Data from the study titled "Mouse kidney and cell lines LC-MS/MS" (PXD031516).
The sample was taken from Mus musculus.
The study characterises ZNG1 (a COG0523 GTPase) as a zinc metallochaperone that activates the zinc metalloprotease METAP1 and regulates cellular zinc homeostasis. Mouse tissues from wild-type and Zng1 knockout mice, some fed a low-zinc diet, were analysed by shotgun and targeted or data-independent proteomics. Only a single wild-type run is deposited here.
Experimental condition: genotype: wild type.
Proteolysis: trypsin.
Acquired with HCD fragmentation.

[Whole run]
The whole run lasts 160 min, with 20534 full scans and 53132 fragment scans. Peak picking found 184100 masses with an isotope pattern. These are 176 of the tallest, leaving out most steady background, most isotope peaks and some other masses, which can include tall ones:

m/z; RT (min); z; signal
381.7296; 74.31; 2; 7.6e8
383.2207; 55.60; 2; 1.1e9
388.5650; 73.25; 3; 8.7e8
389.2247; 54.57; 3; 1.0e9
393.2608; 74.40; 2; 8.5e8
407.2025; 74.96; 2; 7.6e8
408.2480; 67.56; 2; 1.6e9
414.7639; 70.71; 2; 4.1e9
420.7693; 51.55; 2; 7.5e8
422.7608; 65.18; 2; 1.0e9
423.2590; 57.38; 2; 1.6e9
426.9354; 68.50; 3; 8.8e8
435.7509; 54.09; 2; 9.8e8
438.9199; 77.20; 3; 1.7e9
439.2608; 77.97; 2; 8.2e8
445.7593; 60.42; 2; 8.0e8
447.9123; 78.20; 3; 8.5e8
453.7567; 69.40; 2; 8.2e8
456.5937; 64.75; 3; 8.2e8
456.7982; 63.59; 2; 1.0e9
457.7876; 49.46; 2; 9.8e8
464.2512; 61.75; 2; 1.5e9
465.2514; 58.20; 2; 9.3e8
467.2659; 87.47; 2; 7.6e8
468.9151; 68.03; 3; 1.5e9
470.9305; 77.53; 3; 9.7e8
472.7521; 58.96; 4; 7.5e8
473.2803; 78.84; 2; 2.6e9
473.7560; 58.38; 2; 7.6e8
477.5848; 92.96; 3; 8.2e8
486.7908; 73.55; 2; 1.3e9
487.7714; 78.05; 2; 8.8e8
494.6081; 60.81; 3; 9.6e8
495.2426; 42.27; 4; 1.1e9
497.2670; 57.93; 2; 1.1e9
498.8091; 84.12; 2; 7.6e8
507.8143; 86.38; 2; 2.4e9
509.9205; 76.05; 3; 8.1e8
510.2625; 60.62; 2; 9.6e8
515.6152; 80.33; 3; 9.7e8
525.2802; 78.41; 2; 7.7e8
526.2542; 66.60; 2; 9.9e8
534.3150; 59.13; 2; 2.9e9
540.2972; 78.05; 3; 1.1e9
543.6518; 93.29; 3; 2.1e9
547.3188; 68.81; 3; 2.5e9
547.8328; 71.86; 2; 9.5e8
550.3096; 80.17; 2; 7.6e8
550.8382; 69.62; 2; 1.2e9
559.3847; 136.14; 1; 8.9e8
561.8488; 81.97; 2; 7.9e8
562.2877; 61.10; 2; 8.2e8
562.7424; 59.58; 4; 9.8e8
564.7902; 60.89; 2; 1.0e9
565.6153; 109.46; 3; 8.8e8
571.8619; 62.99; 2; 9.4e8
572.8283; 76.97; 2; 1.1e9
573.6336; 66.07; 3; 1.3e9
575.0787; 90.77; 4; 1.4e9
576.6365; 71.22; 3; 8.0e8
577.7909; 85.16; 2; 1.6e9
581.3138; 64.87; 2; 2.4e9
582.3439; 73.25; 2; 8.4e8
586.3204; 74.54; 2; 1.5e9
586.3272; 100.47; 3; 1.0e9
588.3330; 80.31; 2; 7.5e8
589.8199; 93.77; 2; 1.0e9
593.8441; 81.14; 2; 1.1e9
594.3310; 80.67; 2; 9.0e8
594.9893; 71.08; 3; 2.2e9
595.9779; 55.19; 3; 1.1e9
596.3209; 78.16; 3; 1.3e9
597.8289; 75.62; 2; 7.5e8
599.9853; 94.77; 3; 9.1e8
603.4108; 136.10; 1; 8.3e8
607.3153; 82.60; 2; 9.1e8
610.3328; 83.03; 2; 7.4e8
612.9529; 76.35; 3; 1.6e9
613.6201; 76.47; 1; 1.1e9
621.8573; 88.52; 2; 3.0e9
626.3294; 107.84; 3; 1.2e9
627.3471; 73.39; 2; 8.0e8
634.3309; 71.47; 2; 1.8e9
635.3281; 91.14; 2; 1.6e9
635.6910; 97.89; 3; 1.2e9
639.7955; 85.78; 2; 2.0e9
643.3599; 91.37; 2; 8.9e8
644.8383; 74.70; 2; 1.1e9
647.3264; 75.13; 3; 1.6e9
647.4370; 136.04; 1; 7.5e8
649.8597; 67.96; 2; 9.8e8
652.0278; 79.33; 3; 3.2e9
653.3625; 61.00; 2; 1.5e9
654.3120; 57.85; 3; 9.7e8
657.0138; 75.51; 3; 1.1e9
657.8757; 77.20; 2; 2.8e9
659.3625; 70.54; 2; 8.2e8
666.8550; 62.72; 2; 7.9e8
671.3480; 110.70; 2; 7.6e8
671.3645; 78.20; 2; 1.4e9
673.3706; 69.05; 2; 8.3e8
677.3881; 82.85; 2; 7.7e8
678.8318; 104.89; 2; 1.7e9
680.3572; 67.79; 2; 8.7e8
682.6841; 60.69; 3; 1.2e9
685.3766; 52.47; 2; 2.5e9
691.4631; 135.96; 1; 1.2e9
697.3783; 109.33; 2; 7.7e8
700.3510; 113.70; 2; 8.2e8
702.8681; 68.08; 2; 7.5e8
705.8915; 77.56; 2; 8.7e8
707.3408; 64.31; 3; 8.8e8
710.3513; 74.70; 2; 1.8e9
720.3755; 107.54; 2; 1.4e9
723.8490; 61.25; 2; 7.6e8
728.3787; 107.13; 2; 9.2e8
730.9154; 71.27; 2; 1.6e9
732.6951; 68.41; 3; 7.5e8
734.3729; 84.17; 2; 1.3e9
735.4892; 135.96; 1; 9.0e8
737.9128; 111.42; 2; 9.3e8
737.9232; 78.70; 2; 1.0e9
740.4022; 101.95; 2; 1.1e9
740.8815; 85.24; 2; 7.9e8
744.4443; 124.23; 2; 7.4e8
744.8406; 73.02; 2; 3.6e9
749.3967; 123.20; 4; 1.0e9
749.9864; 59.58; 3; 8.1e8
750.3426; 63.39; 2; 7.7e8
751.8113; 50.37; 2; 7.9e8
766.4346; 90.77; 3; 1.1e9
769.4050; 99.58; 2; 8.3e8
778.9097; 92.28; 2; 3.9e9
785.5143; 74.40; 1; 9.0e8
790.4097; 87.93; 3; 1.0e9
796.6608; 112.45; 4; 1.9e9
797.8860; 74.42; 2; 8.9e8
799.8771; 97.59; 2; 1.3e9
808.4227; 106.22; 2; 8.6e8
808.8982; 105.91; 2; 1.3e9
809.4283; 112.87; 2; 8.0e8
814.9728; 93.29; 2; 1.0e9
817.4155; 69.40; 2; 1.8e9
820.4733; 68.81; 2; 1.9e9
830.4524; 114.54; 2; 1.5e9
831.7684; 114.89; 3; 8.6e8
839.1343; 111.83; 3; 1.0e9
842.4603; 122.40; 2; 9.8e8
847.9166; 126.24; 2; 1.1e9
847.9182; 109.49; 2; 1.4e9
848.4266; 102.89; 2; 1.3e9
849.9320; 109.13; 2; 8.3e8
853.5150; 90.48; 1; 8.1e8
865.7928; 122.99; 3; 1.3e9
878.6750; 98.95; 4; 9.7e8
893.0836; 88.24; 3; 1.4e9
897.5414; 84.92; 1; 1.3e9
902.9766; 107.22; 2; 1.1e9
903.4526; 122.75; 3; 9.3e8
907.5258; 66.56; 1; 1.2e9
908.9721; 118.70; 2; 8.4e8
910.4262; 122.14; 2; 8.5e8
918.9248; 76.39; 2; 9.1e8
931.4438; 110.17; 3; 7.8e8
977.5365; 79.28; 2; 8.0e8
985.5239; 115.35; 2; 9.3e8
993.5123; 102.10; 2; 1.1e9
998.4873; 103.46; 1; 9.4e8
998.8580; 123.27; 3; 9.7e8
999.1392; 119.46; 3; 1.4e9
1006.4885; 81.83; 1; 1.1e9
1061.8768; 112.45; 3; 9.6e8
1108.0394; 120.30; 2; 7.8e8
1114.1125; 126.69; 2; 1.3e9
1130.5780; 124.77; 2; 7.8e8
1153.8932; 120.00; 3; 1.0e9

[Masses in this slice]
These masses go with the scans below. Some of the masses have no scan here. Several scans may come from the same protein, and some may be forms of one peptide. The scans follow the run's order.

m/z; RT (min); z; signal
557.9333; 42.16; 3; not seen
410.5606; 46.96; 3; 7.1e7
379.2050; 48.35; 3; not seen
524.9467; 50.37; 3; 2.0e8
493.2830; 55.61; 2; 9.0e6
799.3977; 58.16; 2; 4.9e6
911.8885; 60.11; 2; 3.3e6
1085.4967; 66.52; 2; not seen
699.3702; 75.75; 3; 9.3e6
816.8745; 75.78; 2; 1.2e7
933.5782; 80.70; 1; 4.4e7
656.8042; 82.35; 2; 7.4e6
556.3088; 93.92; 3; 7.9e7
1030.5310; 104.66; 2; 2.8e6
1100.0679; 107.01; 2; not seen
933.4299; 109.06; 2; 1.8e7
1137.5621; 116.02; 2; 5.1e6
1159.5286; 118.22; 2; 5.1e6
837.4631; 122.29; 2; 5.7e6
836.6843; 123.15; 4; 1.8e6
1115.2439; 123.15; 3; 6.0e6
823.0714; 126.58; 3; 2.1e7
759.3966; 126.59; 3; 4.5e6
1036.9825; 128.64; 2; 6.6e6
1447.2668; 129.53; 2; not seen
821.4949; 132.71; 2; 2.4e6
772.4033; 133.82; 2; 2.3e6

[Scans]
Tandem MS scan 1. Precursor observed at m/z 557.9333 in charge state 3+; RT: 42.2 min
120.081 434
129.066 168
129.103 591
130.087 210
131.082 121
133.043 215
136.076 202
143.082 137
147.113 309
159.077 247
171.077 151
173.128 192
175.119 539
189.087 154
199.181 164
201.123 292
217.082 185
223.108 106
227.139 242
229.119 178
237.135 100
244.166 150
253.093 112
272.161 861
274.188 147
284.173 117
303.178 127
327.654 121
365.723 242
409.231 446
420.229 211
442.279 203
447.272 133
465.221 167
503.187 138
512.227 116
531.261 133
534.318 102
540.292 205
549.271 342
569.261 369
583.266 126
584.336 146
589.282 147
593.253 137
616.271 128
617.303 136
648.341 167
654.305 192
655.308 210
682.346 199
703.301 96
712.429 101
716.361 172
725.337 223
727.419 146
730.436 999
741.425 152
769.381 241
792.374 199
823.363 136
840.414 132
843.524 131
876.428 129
Peptide call: TC(+57.02)LHAAAAGGNVEC(+57.02)IK
Match confidence: 0.90
Protein: Serine/threonine-protein phosphatase 6 regulatory ankyrin repeat subunit B (Ankrd44, B2RXR6)
Interpreted peaks: 129.103 (y1-18); 130.087 (y1-17); 133.043 (imm(C(cam))); 147.113 (y1); 327.654 (b6^2); 420.229 (y3); 512.227 (b4); 531.261 (y4-18); 549.271 (y4); 583.266 (b5); 648.341 (y5); 654.305 (b6); 725.337 (b7); 876.428 (y8)

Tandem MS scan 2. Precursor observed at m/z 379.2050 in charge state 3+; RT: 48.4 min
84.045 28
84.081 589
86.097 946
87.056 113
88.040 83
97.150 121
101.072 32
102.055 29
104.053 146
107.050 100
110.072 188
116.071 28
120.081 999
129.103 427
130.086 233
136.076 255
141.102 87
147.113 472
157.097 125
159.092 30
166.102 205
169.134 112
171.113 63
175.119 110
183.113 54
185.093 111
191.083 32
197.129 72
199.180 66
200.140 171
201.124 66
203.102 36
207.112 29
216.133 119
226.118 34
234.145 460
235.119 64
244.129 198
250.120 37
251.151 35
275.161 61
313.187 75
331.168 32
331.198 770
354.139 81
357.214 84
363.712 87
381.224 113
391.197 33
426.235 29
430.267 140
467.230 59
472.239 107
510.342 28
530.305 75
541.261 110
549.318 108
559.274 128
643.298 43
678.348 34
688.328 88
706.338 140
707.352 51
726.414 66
Peptide call: KDIDSFVPSK
Match confidence: 0.99
Protein: Dihydrolipoyllysine-residue acetyltransferase component of pyruvate dehydrogenase complex, mitochondrial (Dlat, Q8BMF4)
Interpreted peaks: 84.081 (imm(K-17)); 86.097 (imm(L/I)); 88.040 (imm(D)); 120.081 (imm(F)); 129.103 (y1-18); 130.086 (y1-17); 147.113 (y1); 157.097 (y3-18^2); 166.102 (y3^2); 169.134 (int VP-28); 185.093 (int PS); 197.129 (int VP); 216.133 (a2); 226.118 (b2-18); 234.145 (y2); 244.129 (b2); 313.187 (y3-18); 331.198 (y3); 357.214 (b3); 430.267 (y4); 472.239 (b4); 541.261 (b5-18); 559.274 (b5); 678.348 (a6); 688.328 (b6-18); 706.338 (b6)

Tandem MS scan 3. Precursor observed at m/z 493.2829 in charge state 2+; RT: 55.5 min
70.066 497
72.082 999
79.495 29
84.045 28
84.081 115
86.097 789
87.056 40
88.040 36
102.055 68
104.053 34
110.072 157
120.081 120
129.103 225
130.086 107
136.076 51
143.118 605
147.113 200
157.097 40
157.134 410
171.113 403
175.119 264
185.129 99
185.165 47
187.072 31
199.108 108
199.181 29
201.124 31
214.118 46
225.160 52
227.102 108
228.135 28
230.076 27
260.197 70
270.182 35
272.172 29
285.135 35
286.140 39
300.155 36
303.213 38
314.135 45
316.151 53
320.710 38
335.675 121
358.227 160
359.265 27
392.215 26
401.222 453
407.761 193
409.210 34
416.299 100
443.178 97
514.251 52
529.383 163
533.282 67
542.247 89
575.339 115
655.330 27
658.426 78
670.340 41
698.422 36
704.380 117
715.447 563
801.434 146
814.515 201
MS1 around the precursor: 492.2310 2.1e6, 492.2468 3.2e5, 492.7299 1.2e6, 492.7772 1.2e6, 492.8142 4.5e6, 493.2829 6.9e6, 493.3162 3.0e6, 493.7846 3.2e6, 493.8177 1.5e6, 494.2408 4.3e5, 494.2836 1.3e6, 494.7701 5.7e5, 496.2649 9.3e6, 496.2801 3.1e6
Peptide call: ALPESEVLK
Match confidence: 0.99
Protein: Protein diaphanous homolog 3 (Diaph3, Q9Z207)
Interpreted peaks: 70.066 (imm(P)); 72.082 (imm(V)); 84.045 (imm(E-18)); 84.081 (imm(K-17)); 86.097 (imm(L/I)); 102.055 (imm(E)); 129.103 (y1-18); 130.086 (y1-17); 147.113 (y1); 157.134 (a2); 185.129 (b2); 199.108 (int PE-28); 227.102 (int PE); 260.197 (y2); 314.135 (int PES); 316.151 (int SEV); 359.265 (y3); 392.215 (y7-18^2); 401.222 (y7^2); 443.178 (int PESE); 542.247 (int PESEV); 575.339 (y5); 655.330 (int PESEVL); 704.380 (y6); 801.434 (y7)
Apparently also in the isolation window: GLVGEIIKR (2+, m/z 492.81): 171.113 (b2); 175.119 (y1); 270.182 (b3); 303.213 (y2); 416.299 (y3); 529.383 (y4); 658.426 (y5); 715.447 (y6); 814.515 (y7)

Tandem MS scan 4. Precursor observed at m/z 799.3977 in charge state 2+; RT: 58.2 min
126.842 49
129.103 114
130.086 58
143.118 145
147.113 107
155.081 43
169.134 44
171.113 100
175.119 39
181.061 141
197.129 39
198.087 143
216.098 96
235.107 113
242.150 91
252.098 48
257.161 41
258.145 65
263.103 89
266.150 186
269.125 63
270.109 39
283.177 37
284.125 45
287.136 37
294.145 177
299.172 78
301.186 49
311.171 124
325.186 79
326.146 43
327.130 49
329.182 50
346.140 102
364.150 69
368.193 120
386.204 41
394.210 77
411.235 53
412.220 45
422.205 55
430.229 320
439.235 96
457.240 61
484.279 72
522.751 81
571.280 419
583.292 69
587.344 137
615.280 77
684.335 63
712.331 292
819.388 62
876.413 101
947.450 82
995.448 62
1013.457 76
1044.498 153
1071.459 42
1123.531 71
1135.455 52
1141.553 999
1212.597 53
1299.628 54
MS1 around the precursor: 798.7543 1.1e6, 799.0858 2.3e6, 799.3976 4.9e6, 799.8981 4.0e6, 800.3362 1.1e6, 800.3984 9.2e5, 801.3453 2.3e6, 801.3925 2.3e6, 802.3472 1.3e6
Peptide call: GLQSAPPAGPYEPGEK
Match confidence: 0.99
Protein: Protein diaphanous homolog 3 (Diaph3, Q9Z207)
Interpreted peaks: 129.103 (y1-18); 130.086 (y1-17); 143.118 (a2); 147.113 (y1); 155.081 (int GP); 171.113 (b2); 198.087 (int QS-18); 216.098 (int QS); 242.150 (int LQ); 258.145 (y2-18); 266.150 (int APP); 269.125 (int QSA-18); 284.125 (int EPG); 287.136 (int QSA); 299.172 (b3); 311.171 (int LQS-18); 329.182 (int LQS); 368.193 (b4-18); 386.204 (b4); 412.220 (y4-18); 430.229 (y4); 439.235 (b5-18); 457.240 (b5); 522.751 (y10^2); 571.280 (y11^2); 615.280 (int PAGPYE); 819.388 (y7); 876.413 (y8); 947.450 (y9); 1044.498 (y10); 1123.531 (y11-18); 1141.553 (y11); 1212.597 (y12); 1299.628 (y13)

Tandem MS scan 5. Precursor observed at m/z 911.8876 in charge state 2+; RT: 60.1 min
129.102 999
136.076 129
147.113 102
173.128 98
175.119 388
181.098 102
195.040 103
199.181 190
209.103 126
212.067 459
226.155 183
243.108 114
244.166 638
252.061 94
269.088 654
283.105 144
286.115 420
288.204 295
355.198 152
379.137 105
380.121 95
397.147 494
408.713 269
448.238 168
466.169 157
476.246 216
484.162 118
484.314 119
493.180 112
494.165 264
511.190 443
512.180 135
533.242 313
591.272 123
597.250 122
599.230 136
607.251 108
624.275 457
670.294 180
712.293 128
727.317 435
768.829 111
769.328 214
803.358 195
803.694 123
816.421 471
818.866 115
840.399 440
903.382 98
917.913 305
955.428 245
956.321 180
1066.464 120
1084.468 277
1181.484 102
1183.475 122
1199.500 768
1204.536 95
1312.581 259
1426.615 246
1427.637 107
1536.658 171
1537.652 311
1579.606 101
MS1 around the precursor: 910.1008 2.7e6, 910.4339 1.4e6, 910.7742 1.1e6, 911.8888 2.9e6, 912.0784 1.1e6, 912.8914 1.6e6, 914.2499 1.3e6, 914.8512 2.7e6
Peptide call: N(-17.03)NGQNLDEDLGHC(+57.02)EPK
Match confidence: 0.35
Other candidates: NN(-17.03)GQNLDEDLGHC(+57.02)EPK, probability 0.35
Localization is not certain.
Protein: GrpE protein homolog 1, mitochondrial (Grpel1, Q99LP6), if the peptide is right
Interpreted peaks (best match): 129.102 (y1-18); 147.113 (y1); 195.040 (b2-17); 212.067 (b2); 226.155 (y2-18); 243.108 (int QN); 244.166 (y2); 252.061 (b3-17); 269.088 (b3); 355.198 (y3-18); 379.137 (b4-18); 380.121 (b4-17); 397.147 (b4); 484.162 (int GHC(+57.02)E); 493.180 (b5-18); 494.165 (b5-17); 511.190 (b5); 533.242 (y4); 607.251 (b6-17); 624.275 (b6); 670.294 (y5); 727.317 (y6); 769.328 (y13-17^2); 840.399 (y7); 903.382 (parent-17^2); 955.428 (y8); 1066.464 (y9-18); 1084.468 (y9); 1181.484 (y10-18); 1199.500 (y10); 1312.581 (y11); 1426.615 (y12); 1536.658 (y13-18); 1537.652 (y13-17); 1579.606 (b14)

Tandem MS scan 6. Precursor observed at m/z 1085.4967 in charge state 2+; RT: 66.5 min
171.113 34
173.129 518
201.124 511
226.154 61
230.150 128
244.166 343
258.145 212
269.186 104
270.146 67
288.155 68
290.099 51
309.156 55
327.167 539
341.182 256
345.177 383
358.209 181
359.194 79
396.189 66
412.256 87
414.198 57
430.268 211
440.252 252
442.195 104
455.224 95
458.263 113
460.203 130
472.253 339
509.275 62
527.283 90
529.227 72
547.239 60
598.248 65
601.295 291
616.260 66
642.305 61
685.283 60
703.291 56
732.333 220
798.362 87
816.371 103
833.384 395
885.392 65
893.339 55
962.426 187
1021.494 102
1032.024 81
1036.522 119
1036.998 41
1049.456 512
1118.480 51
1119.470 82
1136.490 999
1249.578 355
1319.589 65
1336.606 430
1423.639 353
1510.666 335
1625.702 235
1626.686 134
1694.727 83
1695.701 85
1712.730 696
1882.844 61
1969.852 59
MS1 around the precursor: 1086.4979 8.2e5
Peptide call: TVSGISDSSSLSSETMENNPK
Match confidence: 0.99
Protein: Protein diaphanous homolog 3 (Diaph3, Q9Z207)
Interpreted peaks: 171.113 (int GI); 173.129 (a2); 201.124 (b2); 226.154 (y2-18); 244.166 (y2); 258.145 (int SGI); 270.146 (b3-18); 288.155 (b3); 290.099 (int SDS); 327.167 (b4-18); 341.182 (y3-17); 345.177 (b4); 358.209 (y3); 430.268 (a5); 440.252 (b5-18); 455.224 (y4-17); 458.263 (b5); 472.253 (y4); 527.283 (b6-18); 601.295 (y5); 642.305 (b7-18); 732.333 (y6); 816.371 (b9-18); 833.384 (y7); 962.426 (y8); 1049.456 (y9); 1118.480 (y10-18); 1119.470 (y10-17); 1136.490 (y10); 1249.578 (y11); 1319.589 (b14-18); 1336.606 (y12); 1423.639 (y13); 1510.666 (y14); 1625.702 (y15); 1694.727 (y16-18); 1695.701 (y16-17); 1712.730 (y16); 1882.844 (y18); 1969.852 (y19)

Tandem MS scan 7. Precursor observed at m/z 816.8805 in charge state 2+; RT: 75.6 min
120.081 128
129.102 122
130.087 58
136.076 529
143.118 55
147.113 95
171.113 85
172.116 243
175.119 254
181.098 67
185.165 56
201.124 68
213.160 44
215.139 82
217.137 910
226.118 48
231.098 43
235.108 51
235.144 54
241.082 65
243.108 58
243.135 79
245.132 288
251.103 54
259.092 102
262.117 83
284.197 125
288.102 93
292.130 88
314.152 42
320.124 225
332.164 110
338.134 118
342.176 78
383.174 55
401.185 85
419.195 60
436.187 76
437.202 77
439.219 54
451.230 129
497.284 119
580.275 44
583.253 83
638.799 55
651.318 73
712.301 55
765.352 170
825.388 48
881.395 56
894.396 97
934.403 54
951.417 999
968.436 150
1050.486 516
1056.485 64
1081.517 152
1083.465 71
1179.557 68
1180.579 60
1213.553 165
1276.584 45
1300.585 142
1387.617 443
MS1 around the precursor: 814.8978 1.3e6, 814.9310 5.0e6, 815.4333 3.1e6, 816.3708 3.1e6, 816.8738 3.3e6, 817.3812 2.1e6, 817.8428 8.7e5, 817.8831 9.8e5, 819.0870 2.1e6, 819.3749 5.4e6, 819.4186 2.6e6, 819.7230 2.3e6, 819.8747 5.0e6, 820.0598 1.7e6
Peptide call: MSSFVISANEQYEK
Match confidence: 0.90
Protein: Protein diaphanous homolog 3 (Diaph3, Q9Z207)
Interpreted peaks: 120.081 (imm(F)); 129.102 (y1-18); 130.087 (y1-17); 136.076 (imm(Y)); 147.113 (y1); 288.102 (b3-18); 439.219 (y3); 881.395 (y7); 951.417 (y8-17); 968.436 (y8); 1081.517 (y9); 1180.579 (y10)
Apparently also in the isolation window: MISSYVGENAEFER (2+, m/z 816.37): 175.119 (y1); 245.132 (b2); 332.164 (b3); 419.195 (b4); 451.230 (y3); 580.275 (y4); 765.352 (y6); 894.396 (y7); 1050.486 (y9); 1213.553 (y10); 1300.585 (y11); 1387.617 (y12)

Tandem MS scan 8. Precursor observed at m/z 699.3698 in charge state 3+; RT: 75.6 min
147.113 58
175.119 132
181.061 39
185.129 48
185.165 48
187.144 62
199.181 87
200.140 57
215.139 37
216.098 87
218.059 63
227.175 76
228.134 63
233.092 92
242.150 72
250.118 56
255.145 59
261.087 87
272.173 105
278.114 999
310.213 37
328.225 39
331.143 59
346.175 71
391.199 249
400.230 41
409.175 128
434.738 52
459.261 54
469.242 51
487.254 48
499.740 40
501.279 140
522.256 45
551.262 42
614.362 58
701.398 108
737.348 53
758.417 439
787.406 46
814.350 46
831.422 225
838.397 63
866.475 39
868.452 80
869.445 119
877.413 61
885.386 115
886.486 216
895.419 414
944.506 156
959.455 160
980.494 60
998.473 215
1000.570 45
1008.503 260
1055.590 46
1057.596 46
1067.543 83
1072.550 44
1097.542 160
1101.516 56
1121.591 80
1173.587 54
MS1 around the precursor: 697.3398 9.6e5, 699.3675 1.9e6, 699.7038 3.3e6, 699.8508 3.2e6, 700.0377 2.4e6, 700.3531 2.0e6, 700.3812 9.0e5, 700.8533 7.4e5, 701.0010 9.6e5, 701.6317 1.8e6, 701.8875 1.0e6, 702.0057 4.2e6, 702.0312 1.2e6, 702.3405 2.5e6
Peptide call: SQC(+57.02)ISHTALVLQGSLTQPR
Match confidence: 0.99
Protein: Ubiquitin conjugation factor E4 B (Ube4b, Q9ES00)
Interpreted peaks: 175.119 (y1); 216.098 (b2); 255.145 (y2-17); 272.173 (y2); 400.230 (y3); 434.738 (y8-18^2); 499.740 (b9^2); 501.279 (y4); 614.362 (y5); 701.398 (y6); 758.417 (y7); 814.350 (b7); 869.445 (y8-17); 885.386 (b8); 998.473 (b9); 1097.542 (b10)

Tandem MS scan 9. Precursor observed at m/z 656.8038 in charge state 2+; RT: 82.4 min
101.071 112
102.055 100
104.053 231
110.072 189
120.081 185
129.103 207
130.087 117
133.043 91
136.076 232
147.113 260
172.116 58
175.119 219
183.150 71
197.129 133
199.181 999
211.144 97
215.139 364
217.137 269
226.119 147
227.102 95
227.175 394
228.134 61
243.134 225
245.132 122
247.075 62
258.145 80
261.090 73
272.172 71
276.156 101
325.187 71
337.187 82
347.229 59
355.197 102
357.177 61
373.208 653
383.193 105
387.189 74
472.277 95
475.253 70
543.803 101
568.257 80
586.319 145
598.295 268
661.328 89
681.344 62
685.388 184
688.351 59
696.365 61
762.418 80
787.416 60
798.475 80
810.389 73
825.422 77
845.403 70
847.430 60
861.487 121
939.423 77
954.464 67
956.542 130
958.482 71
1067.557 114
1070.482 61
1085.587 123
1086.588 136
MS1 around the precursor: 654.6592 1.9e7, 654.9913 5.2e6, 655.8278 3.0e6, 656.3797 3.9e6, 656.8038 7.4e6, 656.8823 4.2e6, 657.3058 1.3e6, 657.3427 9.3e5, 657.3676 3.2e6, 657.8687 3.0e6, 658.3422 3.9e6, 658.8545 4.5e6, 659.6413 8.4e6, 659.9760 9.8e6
Peptide call: ELMEELYEEK
Match confidence: 0.99
Protein: Kinesin-like protein KIF20A (Kif20a, P97329)
Interpreted peaks: 102.055 (a1); 104.053 (imm(M)); 129.103 (y1-18); 130.087 (y1-17); 136.076 (imm(Y)); 147.113 (y1); 215.139 (a2); 243.134 (b2); 258.145 (y2-18); 276.156 (y2); 387.189 (y3-18); 568.257 (y4); 681.344 (y5); 810.389 (y6); 939.423 (y7)

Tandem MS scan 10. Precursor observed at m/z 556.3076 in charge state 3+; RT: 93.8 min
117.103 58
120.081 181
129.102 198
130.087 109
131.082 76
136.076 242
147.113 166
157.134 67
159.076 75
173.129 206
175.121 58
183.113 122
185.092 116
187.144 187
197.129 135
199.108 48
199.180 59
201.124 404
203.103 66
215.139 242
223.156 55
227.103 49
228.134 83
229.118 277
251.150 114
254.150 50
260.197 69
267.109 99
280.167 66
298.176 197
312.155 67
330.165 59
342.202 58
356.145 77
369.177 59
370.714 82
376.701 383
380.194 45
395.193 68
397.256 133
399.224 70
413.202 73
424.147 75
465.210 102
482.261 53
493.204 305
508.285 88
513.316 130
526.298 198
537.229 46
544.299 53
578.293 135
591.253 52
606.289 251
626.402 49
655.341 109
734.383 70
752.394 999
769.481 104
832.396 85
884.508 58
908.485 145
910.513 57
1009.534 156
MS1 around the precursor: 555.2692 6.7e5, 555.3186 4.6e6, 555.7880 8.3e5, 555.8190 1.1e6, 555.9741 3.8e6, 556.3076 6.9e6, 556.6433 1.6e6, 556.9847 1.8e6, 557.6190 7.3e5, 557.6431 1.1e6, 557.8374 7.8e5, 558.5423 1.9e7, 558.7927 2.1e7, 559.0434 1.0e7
Peptide call: none found

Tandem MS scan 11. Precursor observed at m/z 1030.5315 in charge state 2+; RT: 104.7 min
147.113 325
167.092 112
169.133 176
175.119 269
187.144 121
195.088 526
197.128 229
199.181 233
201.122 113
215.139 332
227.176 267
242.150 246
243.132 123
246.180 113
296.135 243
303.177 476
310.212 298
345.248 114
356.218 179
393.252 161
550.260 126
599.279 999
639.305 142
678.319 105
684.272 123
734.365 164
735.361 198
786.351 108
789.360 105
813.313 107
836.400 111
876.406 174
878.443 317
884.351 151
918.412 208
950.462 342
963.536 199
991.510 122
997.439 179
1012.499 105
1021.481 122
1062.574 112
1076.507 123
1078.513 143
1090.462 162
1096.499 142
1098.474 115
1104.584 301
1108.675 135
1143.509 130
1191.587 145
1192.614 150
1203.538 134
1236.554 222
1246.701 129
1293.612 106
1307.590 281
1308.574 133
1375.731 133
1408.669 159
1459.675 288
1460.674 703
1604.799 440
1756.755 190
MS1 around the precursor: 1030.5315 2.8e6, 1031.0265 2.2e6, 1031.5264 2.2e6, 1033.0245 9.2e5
Peptide call: GHTEC(+57.02)VEALVNQGASIFVK at M+1
Match confidence: 0.90
Protein: Serine/threonine-protein phosphatase 6 regulatory ankyrin repeat subunit B (Ankrd44, B2RXR6)
Interpreted peaks: 147.113 (y1); 167.092 (a2); 195.088 (b2); 246.180 (y2); 296.135 (b3); 393.252 (y3); 684.272 (b6); 813.313 (b7); 884.351 (b8); 963.536 (y9); 997.439 (b9); 1021.481 (parent-17^2); 1062.574 (y10); 1078.513 (b10-18); 1096.499 (b10); 1246.701 (y12); 1375.731 (y13)

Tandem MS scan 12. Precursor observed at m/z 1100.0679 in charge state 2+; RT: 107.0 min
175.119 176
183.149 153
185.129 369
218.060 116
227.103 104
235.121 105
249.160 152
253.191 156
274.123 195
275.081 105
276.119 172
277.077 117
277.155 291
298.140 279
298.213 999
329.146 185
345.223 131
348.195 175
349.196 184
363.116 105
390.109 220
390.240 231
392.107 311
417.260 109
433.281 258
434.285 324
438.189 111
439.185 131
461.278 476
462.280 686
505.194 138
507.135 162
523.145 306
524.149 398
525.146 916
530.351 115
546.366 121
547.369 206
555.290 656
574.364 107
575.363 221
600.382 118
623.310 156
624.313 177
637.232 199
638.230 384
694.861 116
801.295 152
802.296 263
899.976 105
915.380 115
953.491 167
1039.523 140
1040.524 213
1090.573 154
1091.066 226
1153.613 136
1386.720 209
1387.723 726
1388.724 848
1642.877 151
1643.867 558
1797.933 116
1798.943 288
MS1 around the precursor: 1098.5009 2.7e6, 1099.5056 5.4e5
Peptide call: ELSAWIQRPRGSSELSPER at M+1
Match confidence: 0.55
Interpreted peaks: 175.119 (y1); 1090.573 (parent-18^2); 1091.066 (parent-17^2); 1797.933 (b16); 1798.943 (b16 iso1)

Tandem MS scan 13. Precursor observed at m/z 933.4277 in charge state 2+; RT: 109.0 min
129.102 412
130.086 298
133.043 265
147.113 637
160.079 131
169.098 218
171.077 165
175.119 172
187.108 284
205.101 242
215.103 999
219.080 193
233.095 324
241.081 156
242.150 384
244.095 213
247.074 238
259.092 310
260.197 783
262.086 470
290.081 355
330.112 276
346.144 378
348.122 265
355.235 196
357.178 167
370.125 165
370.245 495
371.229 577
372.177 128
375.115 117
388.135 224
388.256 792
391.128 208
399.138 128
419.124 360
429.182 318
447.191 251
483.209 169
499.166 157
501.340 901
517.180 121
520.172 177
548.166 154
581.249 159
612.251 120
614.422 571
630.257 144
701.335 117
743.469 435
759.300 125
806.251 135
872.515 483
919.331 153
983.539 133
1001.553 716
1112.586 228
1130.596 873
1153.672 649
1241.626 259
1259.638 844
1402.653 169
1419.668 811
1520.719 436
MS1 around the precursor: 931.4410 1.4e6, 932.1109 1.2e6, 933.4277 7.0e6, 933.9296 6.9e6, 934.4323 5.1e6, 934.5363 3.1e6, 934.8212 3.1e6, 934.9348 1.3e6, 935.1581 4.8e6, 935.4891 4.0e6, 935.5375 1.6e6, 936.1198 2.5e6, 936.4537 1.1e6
Peptide call: VDMTC(+57.02)EEEEELLQLK
Match confidence: 0.99
Protein: Peptidyl-prolyl cis-trans isomerase FKBP8 (Fkbp8, O35465)
Interpreted peaks: 129.102 (y1-18); 130.086 (y1-17); 133.043 (imm(C(cam))); 147.113 (y1); 187.108 (a2); 205.101 (int MT-28); 215.103 (b2); 219.080 (int DM-28); 233.095 (int MT); 241.081 (int EE-18); 242.150 (int LQ); 247.074 (int DM); 259.092 (int EE); 260.197 (y2); 262.086 (int TC(+57.02)); 290.081 (int C(+57.02)E); 330.112 (int DMT-18); 346.144 (b3); 348.122 (int DMT); 355.235 (int LLQ); 370.125 (int EEE-18); 370.245 (y3-18); 371.229 (y3-17); 372.177 (int EEL); 388.135 (int EEE); 388.256 (y3); 391.128 (int TC(+57.02)E); 419.124 (int C(+57.02)EE); 429.182 (b4-18); 447.191 (b4); 501.340 (y4); 517.180 (int EEEE); 520.172 (int TC(+57.02)EE); 548.166 (int C(+57.02)EEE); 614.422 (y5); 701.335 (y11-18^2); 743.469 (y6); 872.515 (y7); 983.539 (y8-18); 1001.553 (y8); 1112.586 (y9-18); 1130.596 (y9); 1241.626 (y10-18); 1259.638 (y10); 1402.653 (y11-17); 1419.668 (y11); 1520.719 (y12)

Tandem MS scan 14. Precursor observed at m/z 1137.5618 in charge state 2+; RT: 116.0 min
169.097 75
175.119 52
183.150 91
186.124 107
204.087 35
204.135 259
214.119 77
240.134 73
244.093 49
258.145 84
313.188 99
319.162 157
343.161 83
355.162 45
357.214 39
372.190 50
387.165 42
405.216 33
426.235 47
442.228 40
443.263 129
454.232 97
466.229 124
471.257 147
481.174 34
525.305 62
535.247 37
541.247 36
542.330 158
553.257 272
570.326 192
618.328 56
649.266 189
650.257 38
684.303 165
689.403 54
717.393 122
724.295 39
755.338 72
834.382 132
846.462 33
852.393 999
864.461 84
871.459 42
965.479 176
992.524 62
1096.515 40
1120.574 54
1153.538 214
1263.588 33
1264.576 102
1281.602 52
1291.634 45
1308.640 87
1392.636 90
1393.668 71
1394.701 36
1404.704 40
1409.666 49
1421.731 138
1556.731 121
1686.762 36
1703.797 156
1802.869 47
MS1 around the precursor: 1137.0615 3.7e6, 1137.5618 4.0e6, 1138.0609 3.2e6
Peptide call: KENVVFFQQGMLPAMSFDGK at M+1
Match confidence: 0.99
Protein: UDP-N-acetylhexosamine pyrophosphorylase (Uap1, Q91YN5)
Interpreted peaks: 169.097 (int PA); 186.124 (y2-18); 204.135 (y2); 214.119 (int NV); 240.134 (b2-18); 244.093 (int EN); 258.145 (b2); 313.188 (int NVV); 319.162 (y3); 343.161 (int ENV); 355.162 (b3-17); 372.190 (b3); 442.228 (int ENVV); 443.263 (a4); 454.232 (b4-17); 466.229 (y4); 471.257 (b4); 481.174 (int MSFD); 535.247 (y5-18); 542.330 (a5); 553.257 (y5); 570.326 (b5); 649.266 (int PAMSFD); 684.303 (y6); 689.403 (a6); 717.393 (b6); 755.338 (y7); 834.382 (y8-18); 846.462 (b7-18); 852.393 (y8); 864.461 (b7); 965.479 (y9); 992.524 (b8); 1096.515 (y10); 1120.574 (b9); 1153.538 (y11); 1263.588 (y12-18); 1264.576 (y12-17); 1281.602 (y12); 1308.640 (b11); 1392.636 (y13-17); 1404.704 (b12-17); 1409.666 (y13); 1421.731 (b12); 1556.731 (y14); 1686.762 (y15-17); 1703.797 (y15); 1802.869 (y16)

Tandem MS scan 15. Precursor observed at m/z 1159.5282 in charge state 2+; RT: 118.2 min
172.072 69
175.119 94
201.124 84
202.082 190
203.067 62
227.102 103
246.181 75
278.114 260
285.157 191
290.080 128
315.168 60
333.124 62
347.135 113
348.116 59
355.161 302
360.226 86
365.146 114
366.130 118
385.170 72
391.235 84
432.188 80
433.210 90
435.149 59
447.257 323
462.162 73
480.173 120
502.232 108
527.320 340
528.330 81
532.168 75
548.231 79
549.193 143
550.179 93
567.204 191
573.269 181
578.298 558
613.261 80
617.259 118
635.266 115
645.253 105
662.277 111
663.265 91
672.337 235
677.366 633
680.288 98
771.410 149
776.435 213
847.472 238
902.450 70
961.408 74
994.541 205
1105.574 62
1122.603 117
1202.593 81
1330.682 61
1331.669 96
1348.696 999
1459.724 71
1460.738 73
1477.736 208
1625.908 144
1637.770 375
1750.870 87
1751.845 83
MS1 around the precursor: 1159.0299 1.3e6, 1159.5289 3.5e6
Peptide call: SDYNSLC(+57.02)EPEQFAVVMSNVK at M+1
Match confidence: 0.99
Protein: Protein diaphanous homolog 3 (Diaph3, Q9Z207)
Interpreted peaks: 201.124 (int SL); 202.082 (int NS); 203.067 (b2); 227.102 (int EP); 246.181 (y2); 278.114 (int YN); 290.080 (int C(+57.02)E); 315.168 (int NSL); 333.124 (int MSN); 347.135 (int YNS-18); 348.116 (b3-18); 355.161 (int PEQ); 360.226 (y3); 365.146 (int YNS); 366.130 (b3); 447.257 (y4); 462.162 (b4-18); 480.173 (b4); 502.232 (int PEQF); 549.193 (b5-18); 550.179 (b5-17); 567.204 (b5); 573.269 (int PEQFA); 578.298 (y5); 662.277 (b6-18); 663.265 (b6-17); 672.337 (int PEQFAV); 677.366 (y6); 680.288 (b6); 776.435 (y7); 847.472 (y8); 994.541 (y9); 1105.574 (y10-17); 1122.603 (y10); 1330.682 (y12-18); 1331.669 (y12-17); 1348.696 (y12); 1459.724 (y13-18); 1460.738 (y13-18 iso1); 1477.736 (y13); 1637.770 (y14)

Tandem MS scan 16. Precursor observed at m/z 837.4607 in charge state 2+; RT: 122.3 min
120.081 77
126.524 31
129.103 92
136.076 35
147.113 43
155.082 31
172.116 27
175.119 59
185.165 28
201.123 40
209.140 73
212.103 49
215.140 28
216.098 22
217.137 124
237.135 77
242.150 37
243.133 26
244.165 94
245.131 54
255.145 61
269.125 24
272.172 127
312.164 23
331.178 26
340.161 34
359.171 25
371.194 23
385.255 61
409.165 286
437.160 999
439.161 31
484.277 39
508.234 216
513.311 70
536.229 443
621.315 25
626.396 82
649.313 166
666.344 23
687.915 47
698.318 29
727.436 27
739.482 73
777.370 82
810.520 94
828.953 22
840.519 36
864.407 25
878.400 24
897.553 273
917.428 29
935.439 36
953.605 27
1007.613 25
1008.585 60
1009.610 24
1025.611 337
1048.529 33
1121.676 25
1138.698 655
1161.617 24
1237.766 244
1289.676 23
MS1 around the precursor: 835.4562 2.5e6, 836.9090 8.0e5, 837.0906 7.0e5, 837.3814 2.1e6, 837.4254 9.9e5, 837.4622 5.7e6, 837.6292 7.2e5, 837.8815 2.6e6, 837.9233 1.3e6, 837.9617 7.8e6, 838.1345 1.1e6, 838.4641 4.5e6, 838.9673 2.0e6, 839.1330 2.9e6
Peptide call: C(+39.99)GVHVLQSALLQLPR
Match confidence: 0.70
Protein: Nucleolar protein 9 (Nop9, Q8BMC4), if the peptide is right
Interpreted peaks: 175.119 (y1); 209.140 (int VH-28); 216.098 (int QS); 237.135 (int VH); 242.150 (int LQ); 255.145 (y2-17); 272.172 (y2); 385.255 (y3); 409.165 (a4); 437.160 (b4); 508.234 (a5); 513.311 (y4); 536.229 (b5); 621.315 (a6); 626.396 (y5); 649.313 (b6); 687.915 (y12^2); 739.482 (y6); 777.370 (b7); 810.520 (y7); 828.953 (parent-17^2); 864.407 (b8); 897.553 (y8); 917.428 (b9-18); 935.439 (b9); 1007.613 (y9-18); 1008.585 (y9-17); 1025.611 (y9); 1048.529 (b10); 1121.676 (y10-17); 1138.698 (y10); 1161.617 (b11); 1237.766 (y11); 1289.676 (b12)

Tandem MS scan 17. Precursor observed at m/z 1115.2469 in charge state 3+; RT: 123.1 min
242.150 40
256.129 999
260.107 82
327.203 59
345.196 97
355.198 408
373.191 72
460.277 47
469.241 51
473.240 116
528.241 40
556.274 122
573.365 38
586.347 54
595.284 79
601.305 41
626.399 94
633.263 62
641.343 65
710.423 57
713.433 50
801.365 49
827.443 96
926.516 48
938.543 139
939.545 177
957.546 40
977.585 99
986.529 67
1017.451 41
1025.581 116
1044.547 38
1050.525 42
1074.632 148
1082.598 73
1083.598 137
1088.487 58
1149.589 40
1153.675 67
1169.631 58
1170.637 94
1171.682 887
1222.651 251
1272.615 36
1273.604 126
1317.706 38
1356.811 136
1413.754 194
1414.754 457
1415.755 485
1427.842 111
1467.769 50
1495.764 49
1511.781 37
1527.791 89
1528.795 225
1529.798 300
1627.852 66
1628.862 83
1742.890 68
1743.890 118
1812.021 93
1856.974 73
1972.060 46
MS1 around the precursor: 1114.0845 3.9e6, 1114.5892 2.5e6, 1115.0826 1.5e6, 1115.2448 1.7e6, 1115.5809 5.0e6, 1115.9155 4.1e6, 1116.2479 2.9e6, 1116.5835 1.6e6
Peptide call: (+42.01)-AAAVNSGSSLPLFDC(+57.02)PTWAGKPPPGLHLDVVK
Match confidence: 0.90
Protein: Nuclear inhibitor of protein phosphatase 1 (Ppp1r8, Q8R3G1)
Interpreted peaks: 242.150 (int AAV); 256.129 (b3); 327.203 (a4); 355.198 (b4); 460.277 (y4); 469.241 (b5); 473.240 (int PLFD); 556.274 (b6); 573.365 (y5); 586.347 (y11^2); 595.284 (b7-18); 641.343 (int PTWAGK); 710.423 (y6); 977.585 (y9); 986.529 (y18^2); 1074.632 (y10); 1153.675 (y11-18); 1171.682 (y11); 1222.651 (y22^2); 1356.811 (y13); 1427.842 (y14); 1812.021 (y17); 1972.060 (y18)

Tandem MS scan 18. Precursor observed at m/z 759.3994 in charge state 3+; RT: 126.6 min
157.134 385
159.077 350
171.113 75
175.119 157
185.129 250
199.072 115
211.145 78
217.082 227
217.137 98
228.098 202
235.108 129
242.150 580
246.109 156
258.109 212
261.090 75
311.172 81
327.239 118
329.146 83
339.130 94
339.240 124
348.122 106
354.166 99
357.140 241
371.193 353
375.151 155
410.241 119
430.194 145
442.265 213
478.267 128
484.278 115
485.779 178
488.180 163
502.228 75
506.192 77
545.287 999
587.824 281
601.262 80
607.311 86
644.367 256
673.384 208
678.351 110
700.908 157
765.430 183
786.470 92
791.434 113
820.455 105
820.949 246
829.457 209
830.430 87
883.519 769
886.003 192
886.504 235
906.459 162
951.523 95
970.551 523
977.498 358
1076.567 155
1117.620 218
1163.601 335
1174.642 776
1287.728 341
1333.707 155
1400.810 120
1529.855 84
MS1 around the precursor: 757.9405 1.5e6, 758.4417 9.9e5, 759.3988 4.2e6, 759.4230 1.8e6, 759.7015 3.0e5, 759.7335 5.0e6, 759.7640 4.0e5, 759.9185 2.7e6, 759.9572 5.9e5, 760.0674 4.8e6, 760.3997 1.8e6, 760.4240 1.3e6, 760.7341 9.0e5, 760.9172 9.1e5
Peptide call: TGSEMLQELLGFSPLKPLC(+57.02)R
Match confidence: 0.99
Protein: Nucleolar protein 9 (Nop9, Q8BMC4)
Interpreted peaks: 159.077 (b2); 171.113 (int LG); 175.119 (y1); 199.072 (int SE-18); 211.145 (int PL); 217.082 (int SE); 228.098 (b3-18); 235.108 (int FS); 242.150 (int LQ); 246.109 (b3); 258.109 (int QE); 261.090 (int EM); 339.240 (int PLK); 348.122 (int SEM); 357.140 (b4-18); 371.193 (int LQE); 375.151 (b4); 442.265 (y7^2); 484.278 (int LQEL); 485.779 (y8^2); 488.180 (b5-18); 506.192 (b5); 545.287 (y4); 587.824 (y10^2); 601.262 (b6-18); 644.367 (y11^2); 673.384 (y5); 700.908 (y12^2); 765.430 (y13^2); 786.470 (y6); 820.455 (y14-18^2); 820.949 (y14-17^2); 829.457 (y14^2); 883.519 (y7); 886.003 (y15^2); 886.504 (y15^2 iso1); 906.459 (b17-17^2); 951.523 (y16^2); 970.551 (y8); 1117.620 (y9); 1174.642 (y10); 1287.728 (y11); 1400.810 (y12); 1529.855 (y13)

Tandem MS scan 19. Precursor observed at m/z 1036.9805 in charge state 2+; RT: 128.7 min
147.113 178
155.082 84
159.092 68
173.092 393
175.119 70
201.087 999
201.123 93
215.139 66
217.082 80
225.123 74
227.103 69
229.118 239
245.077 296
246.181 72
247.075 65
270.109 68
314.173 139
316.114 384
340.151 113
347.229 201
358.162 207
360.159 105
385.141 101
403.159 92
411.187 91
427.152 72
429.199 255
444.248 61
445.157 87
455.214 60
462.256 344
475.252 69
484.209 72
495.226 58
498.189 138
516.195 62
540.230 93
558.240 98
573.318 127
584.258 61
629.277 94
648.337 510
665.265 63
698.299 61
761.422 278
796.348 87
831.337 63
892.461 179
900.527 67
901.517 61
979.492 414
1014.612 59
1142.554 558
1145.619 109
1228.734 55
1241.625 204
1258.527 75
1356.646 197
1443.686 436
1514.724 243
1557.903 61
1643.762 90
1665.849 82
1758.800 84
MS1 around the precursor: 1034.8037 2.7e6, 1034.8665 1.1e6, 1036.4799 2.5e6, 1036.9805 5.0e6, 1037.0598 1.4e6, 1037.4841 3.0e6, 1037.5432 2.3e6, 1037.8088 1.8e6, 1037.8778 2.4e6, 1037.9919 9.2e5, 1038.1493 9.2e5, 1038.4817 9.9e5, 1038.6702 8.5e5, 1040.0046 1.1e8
Peptide call: AELDEASDVYSMLWDTVK at M+1
Match confidence: 0.99
Protein: Protein diaphanous homolog 3 (Diaph3, Q9Z207)
Interpreted peaks: 147.113 (y1); 159.092 (imm(W)); 173.092 (a2); 201.087 (b2); 201.123 (int TV); 217.082 (int DT); 229.118 (int LD); 245.077 (int DE); 246.181 (y2); 314.173 (b3); 316.114 (int DEA); 340.151 (int ELD-18); 347.229 (y3); 358.162 (int ELD); 403.159 (int WDT); 411.187 (b4-18); 429.199 (b4); 444.248 (y4-18); 462.256 (y4); 495.226 (int YSML); 540.230 (b5-18); 558.240 (b5); 629.277 (b6); 648.337 (y5); 698.299 (b7-18); 761.422 (y6); 831.337 (b8); 892.461 (y7); 979.492 (y8); 1142.554 (y9); 1241.625 (y10); 1356.646 (y11); 1443.686 (y12); 1514.724 (y13); 1643.762 (y14); 1758.800 (y15)

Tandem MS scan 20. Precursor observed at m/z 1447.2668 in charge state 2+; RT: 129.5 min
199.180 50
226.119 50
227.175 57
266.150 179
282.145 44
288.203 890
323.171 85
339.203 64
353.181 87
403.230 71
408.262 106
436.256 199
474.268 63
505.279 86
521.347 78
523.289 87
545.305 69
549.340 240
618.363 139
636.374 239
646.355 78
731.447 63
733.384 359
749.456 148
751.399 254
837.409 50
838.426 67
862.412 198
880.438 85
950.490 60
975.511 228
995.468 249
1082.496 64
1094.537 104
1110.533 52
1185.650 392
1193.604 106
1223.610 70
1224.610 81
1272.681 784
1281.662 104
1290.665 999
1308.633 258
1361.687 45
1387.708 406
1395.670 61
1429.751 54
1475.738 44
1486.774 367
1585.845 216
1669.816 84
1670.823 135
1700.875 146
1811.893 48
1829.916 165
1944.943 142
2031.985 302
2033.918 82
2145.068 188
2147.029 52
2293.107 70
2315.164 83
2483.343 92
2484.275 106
Peptide call: ILSPPAGLLSDEDVVDSPILESTAADLR
Match confidence: 0.90
Protein: Kinesin-like protein KIF20A (Kif20a, P97329)
Interpreted peaks: 199.180 (a2); 226.119 (int PAG); 227.175 (b2); 266.150 (int PPA); 282.145 (int SPP); 288.203 (y2); 323.171 (int PPAG); 339.203 (int PAGL); 353.181 (int SPPA); 403.230 (y3); 436.256 (int PPAGL); 474.268 (y4); 545.305 (y5); 549.340 (int PPAGLL); 618.363 (b7-18); 636.374 (b7); 646.355 (y6); 731.447 (b8-18); 733.384 (y7); 749.456 (b8); 975.511 (y9); 1185.650 (y11); 1193.604 (y23^2); 1272.681 (y12); 1281.662 (y25-18^2); 1290.665 (y25^2); 1387.708 (y13); 1486.774 (y14); 1585.845 (y15); 1700.875 (y16); 1811.893 (y17-18); 1829.916 (y17); 1944.943 (y18); 2031.985 (y19); 2145.068 (y20); 2315.164 (y22)

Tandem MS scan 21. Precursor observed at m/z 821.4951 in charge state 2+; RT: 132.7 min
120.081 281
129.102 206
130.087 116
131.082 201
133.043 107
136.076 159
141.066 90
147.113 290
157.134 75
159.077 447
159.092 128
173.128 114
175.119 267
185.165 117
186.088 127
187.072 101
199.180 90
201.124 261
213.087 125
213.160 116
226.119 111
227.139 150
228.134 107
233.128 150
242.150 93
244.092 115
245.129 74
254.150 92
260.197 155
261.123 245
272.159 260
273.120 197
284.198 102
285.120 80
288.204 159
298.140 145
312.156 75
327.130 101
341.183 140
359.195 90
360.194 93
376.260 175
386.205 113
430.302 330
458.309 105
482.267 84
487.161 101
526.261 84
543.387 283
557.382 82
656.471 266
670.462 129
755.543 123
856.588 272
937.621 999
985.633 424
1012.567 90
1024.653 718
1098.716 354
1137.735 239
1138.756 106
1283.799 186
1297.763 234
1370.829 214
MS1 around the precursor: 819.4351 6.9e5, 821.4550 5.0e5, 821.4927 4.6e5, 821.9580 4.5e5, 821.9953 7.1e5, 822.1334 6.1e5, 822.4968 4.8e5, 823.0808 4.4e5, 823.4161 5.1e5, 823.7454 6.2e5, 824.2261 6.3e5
Peptide call: SALSGQLETVILGLLK
Match confidence: 0.75
Interpreted peaks: 129.102 (y1-18); 130.087 (y1-17); 131.082 (a2); 141.066 (b2-18); 147.113 (y1); 159.077 (b2); 254.150 (b3-18); 260.197 (y2); 272.159 (b3); 273.120 (int SGQ); 284.198 (int ILG); 341.183 (b4-18); 359.195 (b4); 386.205 (int LSGQ); 430.302 (y4); 526.261 (b6-18); 543.387 (y5); 656.471 (y6); 755.543 (y7); 856.588 (y8); 985.633 (y9); 1098.716 (y10); 1283.799 (y12); 1370.829 (y13)

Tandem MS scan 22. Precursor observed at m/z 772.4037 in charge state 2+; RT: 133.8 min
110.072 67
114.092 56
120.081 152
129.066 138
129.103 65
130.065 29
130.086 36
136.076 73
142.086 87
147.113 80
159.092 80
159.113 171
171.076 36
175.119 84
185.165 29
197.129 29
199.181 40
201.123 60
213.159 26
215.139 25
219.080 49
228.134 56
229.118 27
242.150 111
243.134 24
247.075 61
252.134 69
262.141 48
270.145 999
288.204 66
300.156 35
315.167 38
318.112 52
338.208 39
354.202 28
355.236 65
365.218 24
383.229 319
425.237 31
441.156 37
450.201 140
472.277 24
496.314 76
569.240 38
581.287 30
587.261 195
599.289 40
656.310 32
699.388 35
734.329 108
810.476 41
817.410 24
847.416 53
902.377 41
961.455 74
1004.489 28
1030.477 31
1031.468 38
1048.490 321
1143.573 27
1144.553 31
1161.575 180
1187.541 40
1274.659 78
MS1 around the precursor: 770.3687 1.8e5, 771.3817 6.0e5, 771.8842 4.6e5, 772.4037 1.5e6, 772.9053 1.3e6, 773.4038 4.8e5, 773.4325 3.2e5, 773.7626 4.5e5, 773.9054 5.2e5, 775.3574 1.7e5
Peptide call: (+27.99)-LQLLSNLFHGMDK
Match confidence: 0.85
Protein: Eukaryotic translation initiation factor 3 subunit M (Eif3m, Q99JX4)
Interpreted peaks: 110.072 (imm(H)); 114.092 (a1); 120.081 (imm(F)); 129.103 (y1-18); 130.086 (y1-17); 142.086 (b1); 147.113 (y1); 201.123 (int LS); 219.080 (int MD-28); 228.134 (int NL); 242.150 (a2); 247.075 (int MD); 252.134 (b2-18); 262.141 (y2); 270.145 (b2); 315.167 (int LSN); 355.236 (a3); 365.218 (b3-18); 383.229 (b3); 441.156 (int HGMD); 450.201 (y4); 496.314 (b4); 581.287 (y10^2); 587.261 (y5); 734.329 (y6); 810.476 (b7); 847.416 (y7); 961.455 (y8); 1030.477 (y9-18); 1031.468 (y9-17); 1048.490 (y9); 1143.573 (y10-18); 1144.553 (y10-17); 1161.575 (y10); 1274.659 (y11)

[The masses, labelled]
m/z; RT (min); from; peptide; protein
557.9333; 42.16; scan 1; TC(+57.02)LHAAAAGGNVEC(+57.02)IK; Ankrd44
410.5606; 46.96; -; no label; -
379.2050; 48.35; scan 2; KDIDSFVPSK; Dlat
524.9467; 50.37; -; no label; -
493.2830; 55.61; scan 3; ALPESEVLK; Diaph3
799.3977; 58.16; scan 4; GLQSAPPAGPYEPGEK; Diaph3
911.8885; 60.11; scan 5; N(-17.03)NGQNLDEDLGHC(+57.02)EPK (only a guess); Grpel1, if the peptide is right
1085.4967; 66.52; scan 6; TVSGISDSSSLSSETMENNPK; Diaph3
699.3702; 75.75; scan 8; SQC(+57.02)ISHTALVLQGSLTQPR; Ube4b
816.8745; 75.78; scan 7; MSSFVISANEQYEK; Diaph3
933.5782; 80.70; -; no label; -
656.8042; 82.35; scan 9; ELMEELYEEK; Kif20a
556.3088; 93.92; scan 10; no label; -
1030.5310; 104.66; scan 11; GHTEC(+57.02)VEALVNQGASIFVK at M+1; Ankrd44
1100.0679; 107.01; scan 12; ELSAWIQRPRGSSELSPER at M+1 (uncertain); -
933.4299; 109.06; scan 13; VDMTC(+57.02)EEEEELLQLK; Fkbp8
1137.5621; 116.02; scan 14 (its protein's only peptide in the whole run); KENVVFFQQGMLPAMSFDGK at M+1; Uap1 (rests on one peptide)
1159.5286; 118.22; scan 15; SDYNSLC(+57.02)EPEQFAVVMSNVK at M+1; Diaph3
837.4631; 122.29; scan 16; C(+39.99)GVHVLQSALLQLPR (uncertain); Nop9, if the peptide is right
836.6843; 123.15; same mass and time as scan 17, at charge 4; (+42.01)-AAAVNSGSSLPLFDC(+57.02)PTWAGKPPPGLHLDVVK; Ppp1r8
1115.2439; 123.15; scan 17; (+42.01)-AAAVNSGSSLPLFDC(+57.02)PTWAGKPPPGLHLDVVK; Ppp1r8
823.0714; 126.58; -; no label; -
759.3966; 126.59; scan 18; TGSEMLQELLGFSPLKPLC(+57.02)R; Nop9
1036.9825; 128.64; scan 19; AELDEASDVYSMLWDTVK at M+1; Diaph3
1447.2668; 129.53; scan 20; ILSPPAGLLSDEDVVDSPILESTAADLR; Kif20a
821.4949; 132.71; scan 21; SALSGQLETVILGLLK (uncertain); -
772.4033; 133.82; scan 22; (+27.99)-LQLLSNLFHGMDK; Eif3m

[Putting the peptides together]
- Scans 1 and 11: 2 peptides of Serine/threonine-protein phosphatase 6 regulatory ankyrin repeat subunit B (Ankrd44, B2RXR6). These scans cover residues 407-422 and 611-629 of its 993 residues.
- Scans 3, 4, 6, 7, 15 and 19: 6 peptides of Protein diaphanous homolog 3 (Diaph3, Q9Z207). These scans cover residues 20-35, 74-103, 391-408, 754-773 and 932-945 of its 1171 residues.
- Scans 9 and 20: 2 peptides of Kinesin-like protein KIF20A (Kif20a, P97329). These scans cover residues 5-32 and 615-624 of its 887 residues.